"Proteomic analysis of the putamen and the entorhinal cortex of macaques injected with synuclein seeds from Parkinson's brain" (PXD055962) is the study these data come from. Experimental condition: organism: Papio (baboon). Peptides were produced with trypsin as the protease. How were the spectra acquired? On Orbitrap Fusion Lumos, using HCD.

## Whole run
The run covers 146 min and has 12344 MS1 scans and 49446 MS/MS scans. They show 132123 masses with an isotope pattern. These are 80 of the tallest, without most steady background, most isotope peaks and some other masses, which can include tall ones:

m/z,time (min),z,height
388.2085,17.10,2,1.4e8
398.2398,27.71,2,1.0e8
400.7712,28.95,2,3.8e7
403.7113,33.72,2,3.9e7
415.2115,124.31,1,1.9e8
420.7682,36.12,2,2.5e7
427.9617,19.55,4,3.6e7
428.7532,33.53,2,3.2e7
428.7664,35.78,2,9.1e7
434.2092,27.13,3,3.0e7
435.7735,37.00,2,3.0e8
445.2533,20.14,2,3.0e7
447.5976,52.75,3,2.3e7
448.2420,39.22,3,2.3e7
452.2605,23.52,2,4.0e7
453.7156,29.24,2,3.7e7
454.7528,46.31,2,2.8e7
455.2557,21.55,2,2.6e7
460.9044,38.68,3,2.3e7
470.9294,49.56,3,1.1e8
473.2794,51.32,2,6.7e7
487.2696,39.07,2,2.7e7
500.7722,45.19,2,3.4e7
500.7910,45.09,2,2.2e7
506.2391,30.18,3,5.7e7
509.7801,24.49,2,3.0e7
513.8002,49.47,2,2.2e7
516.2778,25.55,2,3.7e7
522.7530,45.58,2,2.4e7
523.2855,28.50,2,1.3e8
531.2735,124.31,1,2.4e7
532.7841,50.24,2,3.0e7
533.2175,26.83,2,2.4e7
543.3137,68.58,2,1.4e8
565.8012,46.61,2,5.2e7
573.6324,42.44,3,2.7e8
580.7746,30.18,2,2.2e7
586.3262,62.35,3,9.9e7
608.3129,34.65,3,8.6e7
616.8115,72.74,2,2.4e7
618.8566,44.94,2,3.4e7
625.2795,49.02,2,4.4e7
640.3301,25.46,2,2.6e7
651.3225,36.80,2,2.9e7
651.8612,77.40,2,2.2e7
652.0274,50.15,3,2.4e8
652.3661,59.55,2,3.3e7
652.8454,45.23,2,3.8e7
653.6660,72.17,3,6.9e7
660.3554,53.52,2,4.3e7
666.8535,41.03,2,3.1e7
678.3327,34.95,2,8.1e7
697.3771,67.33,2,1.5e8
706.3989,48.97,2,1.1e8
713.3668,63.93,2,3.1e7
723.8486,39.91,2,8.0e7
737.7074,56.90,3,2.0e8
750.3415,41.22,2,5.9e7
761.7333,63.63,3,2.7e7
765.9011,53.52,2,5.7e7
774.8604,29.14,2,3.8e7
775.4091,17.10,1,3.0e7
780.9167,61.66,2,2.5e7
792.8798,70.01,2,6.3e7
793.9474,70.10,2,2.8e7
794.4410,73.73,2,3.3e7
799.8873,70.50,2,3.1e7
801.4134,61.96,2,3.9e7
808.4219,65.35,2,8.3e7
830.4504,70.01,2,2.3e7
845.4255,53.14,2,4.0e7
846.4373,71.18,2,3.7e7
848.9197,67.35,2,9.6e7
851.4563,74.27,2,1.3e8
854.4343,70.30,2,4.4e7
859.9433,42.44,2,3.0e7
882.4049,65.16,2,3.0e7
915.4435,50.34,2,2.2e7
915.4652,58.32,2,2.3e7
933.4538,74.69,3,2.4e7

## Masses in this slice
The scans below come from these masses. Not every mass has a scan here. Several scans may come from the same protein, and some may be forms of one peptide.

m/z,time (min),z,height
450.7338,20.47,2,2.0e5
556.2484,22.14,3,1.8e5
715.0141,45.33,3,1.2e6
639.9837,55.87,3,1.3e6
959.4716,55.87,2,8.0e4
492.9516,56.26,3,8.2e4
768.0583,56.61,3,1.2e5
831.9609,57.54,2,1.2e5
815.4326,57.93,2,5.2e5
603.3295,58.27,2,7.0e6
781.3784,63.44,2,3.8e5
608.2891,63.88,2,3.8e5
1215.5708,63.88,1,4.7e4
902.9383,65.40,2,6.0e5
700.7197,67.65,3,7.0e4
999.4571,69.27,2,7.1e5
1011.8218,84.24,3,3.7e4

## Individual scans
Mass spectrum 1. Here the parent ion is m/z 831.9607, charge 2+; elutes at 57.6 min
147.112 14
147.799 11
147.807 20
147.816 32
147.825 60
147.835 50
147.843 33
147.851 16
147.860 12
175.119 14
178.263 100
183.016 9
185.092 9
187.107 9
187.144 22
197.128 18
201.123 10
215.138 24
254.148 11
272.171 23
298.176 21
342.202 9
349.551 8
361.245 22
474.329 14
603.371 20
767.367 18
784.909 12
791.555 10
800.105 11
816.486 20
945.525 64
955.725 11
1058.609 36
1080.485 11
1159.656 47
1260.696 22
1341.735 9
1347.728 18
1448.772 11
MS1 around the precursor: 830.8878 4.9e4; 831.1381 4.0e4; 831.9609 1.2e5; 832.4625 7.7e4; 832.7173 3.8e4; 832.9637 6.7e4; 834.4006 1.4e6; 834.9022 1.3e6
Peptide: LTTSTTIENVEITIK [99%]
Source protein: Adducin 3 (ADD3, A0A8I5NGE0, Papio anubis)
Fragment ions:
ion	m/z
y8	945.53
y10	1159.66
y9	1058.61
b2	215.14
y3	361.25
a2	187.14
y11	1260.70
b3-18	298.18
y5	603.37
y7	816.49
y12	1347.73
b2-18	197.13
y4	474.33
y1	147.11
y13	1448.77
internal-VEI	342.20

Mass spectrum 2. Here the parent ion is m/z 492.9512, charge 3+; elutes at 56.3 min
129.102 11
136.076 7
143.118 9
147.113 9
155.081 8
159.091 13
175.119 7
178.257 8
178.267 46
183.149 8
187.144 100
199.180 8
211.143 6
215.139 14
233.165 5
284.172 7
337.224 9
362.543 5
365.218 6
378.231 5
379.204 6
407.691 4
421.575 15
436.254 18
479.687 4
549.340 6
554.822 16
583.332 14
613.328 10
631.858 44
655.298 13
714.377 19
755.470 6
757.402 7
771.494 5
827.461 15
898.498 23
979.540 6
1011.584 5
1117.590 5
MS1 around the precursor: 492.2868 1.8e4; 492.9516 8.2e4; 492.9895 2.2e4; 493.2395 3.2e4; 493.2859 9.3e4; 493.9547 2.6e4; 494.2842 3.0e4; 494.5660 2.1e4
Peptide: TLPGPLALTSLEHK [99%]
Source protein: Calmodulin regulated spectrin associated protein family member 3 (CAMSAP3, A0A2I3LGW7, Papio anubis)
Fragment ions:
ion	m/z
a2	187.14
y12^2	631.86
y8	898.50
y6	714.38
internal-PGPLA	436.25
y10^2	554.82
y7	827.46
y12^3	421.58
b2	215.14
y11^2	583.33
y1-18	129.10
y5	613.33
y1	147.11
internal-LP-28	183.15
internal-PG	155.08
y2	284.17
internal-PGPLAL	549.34
internal-LP	211.14
internal-LPGP	365.22
y9	1011.58

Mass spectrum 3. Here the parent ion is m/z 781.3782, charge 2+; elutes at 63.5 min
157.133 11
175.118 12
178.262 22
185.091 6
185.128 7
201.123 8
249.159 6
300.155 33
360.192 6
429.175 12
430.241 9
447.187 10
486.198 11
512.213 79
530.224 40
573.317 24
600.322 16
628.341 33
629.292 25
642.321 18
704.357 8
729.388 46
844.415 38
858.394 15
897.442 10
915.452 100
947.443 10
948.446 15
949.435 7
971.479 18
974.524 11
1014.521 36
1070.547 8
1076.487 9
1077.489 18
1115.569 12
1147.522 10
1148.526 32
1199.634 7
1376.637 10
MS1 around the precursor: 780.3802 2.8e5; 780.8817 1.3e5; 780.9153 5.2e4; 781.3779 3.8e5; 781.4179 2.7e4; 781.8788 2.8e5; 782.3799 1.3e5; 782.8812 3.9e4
Peptide: (pyro)-QSFTTVADTPENLR [99%]
Source protein: LIM and SH3 domain protein 1 (NEBL, A0A8I5MVS1, Papio anubis)
Fragment ions:
ion	m/z
y8	915.45
y6	729.39
b5-18	530.22
y7	844.42
y9	1014.52
y5	628.34
b6-18	629.29
y1	175.12
b4-18	429.18
y10	1115.57
y8-18	897.44
b4	447.19
internal-TV	201.12
Probable co-eluting peptide: LYTLVLTDPDAPSR, 2+, precursor 780.92. Ions: y4 430.24, y6 642.32, y8 858.39, y9 971.48, y10 1070.55

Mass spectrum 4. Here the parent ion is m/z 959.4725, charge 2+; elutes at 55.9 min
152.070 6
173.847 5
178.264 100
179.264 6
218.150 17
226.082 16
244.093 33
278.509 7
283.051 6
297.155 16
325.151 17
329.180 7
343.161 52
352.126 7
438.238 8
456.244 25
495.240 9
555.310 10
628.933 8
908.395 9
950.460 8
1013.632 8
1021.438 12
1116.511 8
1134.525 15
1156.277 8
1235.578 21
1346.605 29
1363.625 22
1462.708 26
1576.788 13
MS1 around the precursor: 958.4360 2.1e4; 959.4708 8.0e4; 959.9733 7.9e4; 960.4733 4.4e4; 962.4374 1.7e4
Peptide: ENVLVQTLNHEMYEAK [99%]
Source protein: Amine oxidase (MAOB, A0A096P0S6, Papio anubis)
Fragment ions:
ion	m/z
b3	343.16
b2	244.09
y11-17	1346.61
y12	1462.71
b4	456.24
y11	1363.63
y10	1235.58
b3-18	325.15
y2	218.15
b2-18	226.08
y9	1134.53
y8	1021.44
b5	555.31
prec-18^2	950.46
b4-18	438.24
y9-18	1116.51
y3-18	329.18

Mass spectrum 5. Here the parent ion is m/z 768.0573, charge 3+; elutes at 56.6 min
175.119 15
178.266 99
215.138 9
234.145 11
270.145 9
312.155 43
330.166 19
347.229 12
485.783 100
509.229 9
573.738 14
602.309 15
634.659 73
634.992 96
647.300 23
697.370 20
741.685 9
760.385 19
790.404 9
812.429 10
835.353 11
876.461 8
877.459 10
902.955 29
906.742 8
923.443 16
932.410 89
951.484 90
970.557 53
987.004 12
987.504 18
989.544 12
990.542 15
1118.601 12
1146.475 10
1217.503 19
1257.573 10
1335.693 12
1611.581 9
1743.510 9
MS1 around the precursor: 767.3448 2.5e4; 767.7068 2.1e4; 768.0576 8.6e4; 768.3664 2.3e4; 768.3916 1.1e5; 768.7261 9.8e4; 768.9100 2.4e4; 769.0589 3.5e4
Peptide: DTLAPPQAN(deam)GGPPDPGFLRPQR [85%]
Source protein: SET binding factor 1 (SBF1, A0A2I3MBX1, Papio anubis)
Fragment ions:
ion	m/z
y8^2	485.78
y18^2	951.48
y8	970.56
b3-18	312.16
y17^2	902.96
y13^2	697.37
b3	330.17
y19^2 isotope	987.50
y1	175.12
y19^2	987.00
y15^2	790.40

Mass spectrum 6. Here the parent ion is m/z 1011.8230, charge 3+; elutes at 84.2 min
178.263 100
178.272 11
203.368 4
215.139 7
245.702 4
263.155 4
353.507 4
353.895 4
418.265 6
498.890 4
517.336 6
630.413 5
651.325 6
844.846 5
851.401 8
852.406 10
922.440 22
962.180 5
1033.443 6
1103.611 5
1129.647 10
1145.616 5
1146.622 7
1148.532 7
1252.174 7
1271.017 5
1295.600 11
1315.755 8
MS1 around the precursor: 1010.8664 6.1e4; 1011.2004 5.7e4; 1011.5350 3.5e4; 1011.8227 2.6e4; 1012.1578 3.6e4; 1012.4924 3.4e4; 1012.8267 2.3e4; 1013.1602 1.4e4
Peptide: (pyro)-QFAAIHAEAPEFM(ox)EM(ox)SVEQEILVTGIK [90%]
Source protein: ATP synthase subunit beta (ATP5F1B, A0A096MYH7, Papio anubis)
Fragment ions:
ion	m/z
b9	922.44
b12	1295.60
y10	1129.65
y12	1315.76
b8	851.40
b11	1148.53
y5	517.34
y4	418.27
b6	651.33
y6	630.41

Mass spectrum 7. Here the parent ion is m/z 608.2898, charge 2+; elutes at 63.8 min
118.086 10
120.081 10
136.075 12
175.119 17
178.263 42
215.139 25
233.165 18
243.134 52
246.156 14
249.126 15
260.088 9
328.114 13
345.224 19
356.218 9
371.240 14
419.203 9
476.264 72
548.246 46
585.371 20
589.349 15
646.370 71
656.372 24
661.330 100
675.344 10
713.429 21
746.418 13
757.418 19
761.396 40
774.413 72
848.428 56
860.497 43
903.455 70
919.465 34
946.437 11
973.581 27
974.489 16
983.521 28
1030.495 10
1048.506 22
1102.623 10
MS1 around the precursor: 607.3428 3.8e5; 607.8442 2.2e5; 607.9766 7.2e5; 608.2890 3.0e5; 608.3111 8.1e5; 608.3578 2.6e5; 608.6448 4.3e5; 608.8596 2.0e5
Peptide: FITANQYEMV [90%]
Source protein: Tetraspanin-7 (TSPAN7, A0A2I3LCB5, Papio anubis)
Fragment ions:
ion	m/z
a2	233.17
y2	249.13
Y immonium	136.08
F immonium	120.08
y1	118.09
b6	675.34
Probable co-eluting peptide: RFDEILEASDGIMVAR, 3+, precursor 607.98. Ions: y1 175.12, y2 246.16, y3 345.22, b3 419.20, y4 476.26, b4 548.25, y5 589.35, y6 646.37, b5 661.33, y7 761.40, b6 774.41, y8 848.43, b7 903.46, y9 919.47, b8 974.49, y10 1048.51

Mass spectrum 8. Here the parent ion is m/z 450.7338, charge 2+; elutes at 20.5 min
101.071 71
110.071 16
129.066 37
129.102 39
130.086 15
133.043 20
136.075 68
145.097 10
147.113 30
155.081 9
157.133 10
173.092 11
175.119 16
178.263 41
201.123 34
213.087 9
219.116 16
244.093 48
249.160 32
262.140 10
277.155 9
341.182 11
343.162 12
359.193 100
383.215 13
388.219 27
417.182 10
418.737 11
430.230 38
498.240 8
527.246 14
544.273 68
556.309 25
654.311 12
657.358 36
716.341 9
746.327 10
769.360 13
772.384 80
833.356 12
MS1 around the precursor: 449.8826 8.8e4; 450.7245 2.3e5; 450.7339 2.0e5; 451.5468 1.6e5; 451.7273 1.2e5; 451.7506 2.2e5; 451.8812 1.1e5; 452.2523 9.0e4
Peptide: LAC(cam)PAPSGK [90%]
Source protein: Proline rich transmembrane protein 3 (PRRT3, A0A096MQJ0, Papio anubis)
Fragment ions:
ion	m/z
y1-18	129.10
y1	147.11
y4	388.22
y6	556.31
C(cam) immonium	133.04
y1-17	130.09
y8-18	769.36
a2	157.13
y7	716.34
Probable co-eluting peptide: GADINAPDK, 2+, precursor 450.72. Ions: b2 129.07, b3 244.09, y2 262.14, y3 359.19, y4 430.23, y5 544.27, y6 657.36, y7 772.38

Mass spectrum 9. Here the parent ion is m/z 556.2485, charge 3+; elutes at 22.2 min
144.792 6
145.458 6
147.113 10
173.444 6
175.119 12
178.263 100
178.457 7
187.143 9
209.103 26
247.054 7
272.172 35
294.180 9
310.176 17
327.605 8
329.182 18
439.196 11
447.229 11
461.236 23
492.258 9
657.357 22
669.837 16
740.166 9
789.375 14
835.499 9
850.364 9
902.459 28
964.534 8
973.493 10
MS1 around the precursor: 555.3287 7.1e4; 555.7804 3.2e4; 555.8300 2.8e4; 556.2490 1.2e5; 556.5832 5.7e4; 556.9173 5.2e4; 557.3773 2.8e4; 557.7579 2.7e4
Peptide: no reliable match

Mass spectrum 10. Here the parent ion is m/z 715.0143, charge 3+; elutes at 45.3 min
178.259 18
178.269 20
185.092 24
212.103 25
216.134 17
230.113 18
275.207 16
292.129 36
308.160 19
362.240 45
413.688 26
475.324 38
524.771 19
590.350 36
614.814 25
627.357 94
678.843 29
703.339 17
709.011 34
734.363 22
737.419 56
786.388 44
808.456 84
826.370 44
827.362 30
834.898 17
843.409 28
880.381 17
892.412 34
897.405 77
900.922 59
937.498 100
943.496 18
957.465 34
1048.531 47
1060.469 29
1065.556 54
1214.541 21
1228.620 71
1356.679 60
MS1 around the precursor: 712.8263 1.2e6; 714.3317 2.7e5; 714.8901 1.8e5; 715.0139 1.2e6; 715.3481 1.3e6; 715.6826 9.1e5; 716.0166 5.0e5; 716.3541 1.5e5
Peptide: QTIDNSQGAYQEAFDISKK [99%]
Source protein: 14-3-3 protein theta (YWHAQ, A0A096NIX1, Papio anubis)
Fragment ions:
ion	m/z
y8	937.50
y7	808.46
b9-18	897.41
y10	1228.62
y12	1356.68
y16^2	900.92
y6	737.42
y9	1065.56
y9-17	1048.53
y3	362.24
b8-18	826.37
y14^2	786.39
y4	475.32
y5	590.35
internal-YQ	292.13
y16-17^2	892.41
prec-18^3	709.01
y17^2	957.47
b10-18	1060.47
y12^2	678.84
y15^2	843.41
y10^2	614.81
b2-18	212.10
y13-17^2	734.36
y9-17^2	524.77
b2	230.11
y15-17^2	834.90
internal-SK	216.13
y2	275.21

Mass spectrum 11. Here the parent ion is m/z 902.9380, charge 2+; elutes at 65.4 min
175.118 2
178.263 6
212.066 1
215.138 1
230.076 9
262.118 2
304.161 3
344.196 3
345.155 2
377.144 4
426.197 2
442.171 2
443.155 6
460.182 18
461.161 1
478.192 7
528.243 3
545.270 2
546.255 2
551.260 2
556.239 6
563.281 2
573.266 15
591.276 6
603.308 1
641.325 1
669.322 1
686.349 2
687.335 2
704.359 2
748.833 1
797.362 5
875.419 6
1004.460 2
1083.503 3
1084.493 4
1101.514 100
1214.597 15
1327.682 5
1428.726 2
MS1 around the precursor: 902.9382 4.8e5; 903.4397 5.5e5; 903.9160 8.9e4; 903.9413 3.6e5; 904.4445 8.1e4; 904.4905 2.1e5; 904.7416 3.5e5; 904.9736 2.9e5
Peptide: DNFTLIPEGTNGIEER [99%]
Source protein: Dihydropyrimidinase-related protein 4 (DPYSL4, A0A096NSV5, Papio anubis)
Fragment ions:
ion	m/z
y10	1101.51
b4-18	460.18
b5-18	573.27
y11	1214.60
b2	230.08
b4	478.19
y8	875.42
b5	591.28
y12	1327.68
b3	377.14
y10-17	1084.49
y2	304.16
y10-18	1083.50
y13	1428.73
y1	175.12
b6-17	687.34
internal-NF	262.12
y10^2	551.26
b6-18	686.35
b6	704.36
a5	563.28
y9	1004.46
y5	603.31
b2-18	212.07
b4-17	461.16
internal-TL	215.14

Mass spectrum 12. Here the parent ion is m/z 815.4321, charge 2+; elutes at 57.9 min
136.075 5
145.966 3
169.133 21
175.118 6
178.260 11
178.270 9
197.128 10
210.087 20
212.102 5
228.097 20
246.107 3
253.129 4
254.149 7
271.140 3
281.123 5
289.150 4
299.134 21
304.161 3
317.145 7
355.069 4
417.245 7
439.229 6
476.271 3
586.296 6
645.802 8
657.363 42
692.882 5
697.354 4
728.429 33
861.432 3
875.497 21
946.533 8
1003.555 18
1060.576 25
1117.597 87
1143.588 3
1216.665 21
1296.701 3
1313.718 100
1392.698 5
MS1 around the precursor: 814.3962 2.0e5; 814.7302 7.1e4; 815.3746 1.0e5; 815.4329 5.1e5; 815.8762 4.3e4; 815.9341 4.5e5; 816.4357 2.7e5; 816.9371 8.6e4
Peptide: GSTAPVGGGAFPTIIER [99%]
Source protein: Protein disulfide-isomerase A6 (PDIA6, A0A2I3M1I7, Papio anubis)
Fragment ions:
ion	m/z
y13	1313.72
y11	1117.60
y13^2	657.36
y6	728.43
y10	1060.58
internal-PV-28	169.13
y12	1216.67
y7	875.50
b4-18	299.13
b3-18	228.10
y9	1003.56
internal-PV	197.13
y8	946.53
y3	417.25
b4	317.15
internal-PVG	254.15
internal-PVGGGA	439.23
y1	175.12
y14^2	692.88
a4	289.15
internal-VGGG	271.14
b3	246.11
y2	304.16
y13-17	1296.70

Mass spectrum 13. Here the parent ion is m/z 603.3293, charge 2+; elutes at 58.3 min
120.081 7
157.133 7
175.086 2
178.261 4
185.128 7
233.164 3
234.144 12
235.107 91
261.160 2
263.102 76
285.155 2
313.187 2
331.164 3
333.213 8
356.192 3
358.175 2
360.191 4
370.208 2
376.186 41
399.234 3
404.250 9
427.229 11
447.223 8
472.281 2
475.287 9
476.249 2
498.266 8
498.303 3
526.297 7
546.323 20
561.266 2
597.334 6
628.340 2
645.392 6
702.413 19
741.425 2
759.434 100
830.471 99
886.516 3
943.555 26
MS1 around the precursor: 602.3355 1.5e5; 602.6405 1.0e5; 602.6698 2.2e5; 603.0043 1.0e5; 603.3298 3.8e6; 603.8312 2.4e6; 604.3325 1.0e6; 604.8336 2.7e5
Peptide: DFLAGGVAAAVSK [99%]
Source protein: a variant or close relative of ADP/ATP translocase (A0A096MZH6, Papio anubis)
Fragment ions:
ion	m/z
y9	759.43
y10	830.47
a2	235.11
b2	263.10
b3	376.19
y11	943.56
y6	546.32
y8	702.41
y2	234.14
y5	475.29
y4	404.25
b4	447.22
y3	333.21
F immonium	120.08
internal-LA-28	157.13
internal-LA	185.13
y7	645.39
internal-FL-28	233.16
b3-18	358.18
internal-AGGV	285.16
b6	561.27
y11^2	472.28
y9-18	741.43
internal-VAAA	313.19
internal-FL	261.16

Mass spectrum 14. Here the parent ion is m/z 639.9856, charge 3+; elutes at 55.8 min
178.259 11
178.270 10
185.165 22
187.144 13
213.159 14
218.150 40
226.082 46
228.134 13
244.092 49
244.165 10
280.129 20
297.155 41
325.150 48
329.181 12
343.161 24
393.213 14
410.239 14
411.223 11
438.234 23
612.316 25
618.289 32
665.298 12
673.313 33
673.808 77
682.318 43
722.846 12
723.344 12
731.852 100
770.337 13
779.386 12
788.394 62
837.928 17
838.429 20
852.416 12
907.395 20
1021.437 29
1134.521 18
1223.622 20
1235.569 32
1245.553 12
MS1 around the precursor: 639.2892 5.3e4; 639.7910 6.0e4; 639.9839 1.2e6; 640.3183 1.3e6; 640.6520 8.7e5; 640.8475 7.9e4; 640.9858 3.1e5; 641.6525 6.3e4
The same neutral mass as scan 4, in a different charge state and at about the same time. Recurring here: scan 4's b2, b3, y2, y8, y9 and y10.
Peptide: ENVLVQTLNHEMYEAK [99%]
Source protein: Amine oxidase (MAOB, A0A096P0S6, Papio anubis)
Fragment ions:
ion	m/z
y12^2	731.85
y11-17^2	673.81
y13^2	788.39
b2	244.09
b3-18	325.15
b2-18	226.08
y11^2	682.32
y2	218.15
y11-18^2	673.31
y10	1235.57
y10^2	618.29
y8	1021.44
b3	343.16
b4-18	438.23
internal-VL-28	185.17
y14^2 isotope	838.43
y7	907.40
y9	1134.52
y14^2	837.93
internal-VL	213.16
internal-VQ	228.13
y6	770.34
y12-17^2	723.34
y12-18^2	722.85
y3-18	329.18
y13-18^2	779.39

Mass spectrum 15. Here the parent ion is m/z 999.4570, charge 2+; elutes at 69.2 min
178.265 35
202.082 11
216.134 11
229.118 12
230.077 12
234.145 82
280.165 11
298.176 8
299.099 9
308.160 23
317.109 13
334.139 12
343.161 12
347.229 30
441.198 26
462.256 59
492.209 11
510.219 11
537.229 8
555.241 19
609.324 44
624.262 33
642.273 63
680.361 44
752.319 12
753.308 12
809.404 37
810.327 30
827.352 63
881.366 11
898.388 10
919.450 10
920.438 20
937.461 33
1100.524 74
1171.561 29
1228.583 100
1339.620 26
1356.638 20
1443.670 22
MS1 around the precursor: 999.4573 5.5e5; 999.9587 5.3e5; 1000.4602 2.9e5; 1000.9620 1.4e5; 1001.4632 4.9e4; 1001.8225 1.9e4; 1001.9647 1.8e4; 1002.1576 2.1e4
Peptide: (pyro)-QTIDNSQGAYQEAFDISK [99%]
Source protein: 14-3-3 protein theta (YWHAQ, A0A096NIX1, Papio anubis)
Fragment ions:
ion	m/z
y11	1228.58
y2	234.15
y9	1100.52
b8	827.35
b6	642.27
y4	462.26
y6	680.36
y5	609.32
y7	809.40
b6-18	624.26
y8	937.46
y3	347.23
b8-17	810.33
y10	1171.56
b4	441.20
y12-17	1339.62
b3-18	308.16
y13	1443.67
y8-17	920.44
y12	1356.64
b5	555.24
internal-DNS	317.11
internal-IDN	343.16
internal-AFD	334.14
b7-17	753.31
internal-ID	229.12
internal-DN	230.08
b7-18	752.32
b9-17	881.37
y2-18	216.13
internal-NS	202.08
internal-AYQE	492.21
b9	898.39
y8-18	919.45
internal-DNS-18	299.10
a3	298.18
b5-18	537.23

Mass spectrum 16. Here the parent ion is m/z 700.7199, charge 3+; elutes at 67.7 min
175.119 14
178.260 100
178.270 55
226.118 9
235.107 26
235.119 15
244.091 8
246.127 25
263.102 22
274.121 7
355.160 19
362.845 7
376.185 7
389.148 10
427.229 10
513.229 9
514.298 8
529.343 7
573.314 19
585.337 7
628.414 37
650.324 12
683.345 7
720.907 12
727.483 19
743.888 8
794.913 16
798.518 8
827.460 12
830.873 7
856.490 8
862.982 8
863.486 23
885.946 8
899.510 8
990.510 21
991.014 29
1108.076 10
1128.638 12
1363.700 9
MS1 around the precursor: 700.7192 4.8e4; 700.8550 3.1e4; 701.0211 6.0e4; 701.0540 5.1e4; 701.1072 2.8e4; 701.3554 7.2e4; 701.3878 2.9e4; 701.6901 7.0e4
Peptide: DFLAGGVAAAVSK(cam)TAVAPIER [40%]
Source protein: a variant or close relative of ADP/ATP translocase (A0A096MZH6, Papio anubis), if the peptide is right
Fragment ions:
ion	m/z
a2	235.11
b2	263.10
y1	175.12
y10	1128.64
y14^2	720.91
y17^2	827.46
y8	856.49
y18^2	862.98
y4	514.30
y5	585.34
b3	376.19

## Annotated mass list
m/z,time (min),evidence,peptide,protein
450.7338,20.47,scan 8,LAC(cam)PAPSGK,PRRT3
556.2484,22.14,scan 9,not assigned,-
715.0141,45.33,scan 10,QTIDNSQGAYQEAFDISKK,YWHAQ
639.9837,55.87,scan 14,ENVLVQTLNHEMYEAK,MAOB
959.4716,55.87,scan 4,ENVLVQTLNHEMYEAK,MAOB
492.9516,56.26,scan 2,TLPGPLALTSLEHK,CAMSAP3
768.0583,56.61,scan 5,DTLAPPQAN(deam)GGPPDPGFLRPQR,SBF1
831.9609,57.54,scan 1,LTTSTTIENVEITIK,ADD3
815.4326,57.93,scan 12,GSTAPVGGGAFPTIIER,PDIA6
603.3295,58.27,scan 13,DFLAGGVAAAVSK,a variant or close relative of ADP/ATP translocase (A0A096MZH6)
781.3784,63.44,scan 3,(pyro)-QSFTTVADTPENLR,NEBL
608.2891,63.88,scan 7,FITANQYEMV,TSPAN7
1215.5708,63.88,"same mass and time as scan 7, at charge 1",FITANQYEMV,TSPAN7
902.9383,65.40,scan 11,DNFTLIPEGTNGIEER,DPYSL4
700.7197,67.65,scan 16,DFLAGGVAAAVSK(cam)TAVAPIER (only a guess),"a variant or close relative of ADP/ATP translocase (A0A096MZH6), if the peptide is right"
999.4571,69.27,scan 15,(pyro)-QTIDNSQGAYQEAFDISK,YWHAQ
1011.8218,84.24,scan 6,(pyro)-QFAAIHAEAPEFM(ox)EM(ox)SVEQEILVTGIK,ATP5F1B

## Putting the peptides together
- Scans 10 and 15: 2 peptides of 14-3-3 protein theta (YWHAQ, A0A096NIX1, Papio anubis). These scans cover residues 140-158 of its 245 residues.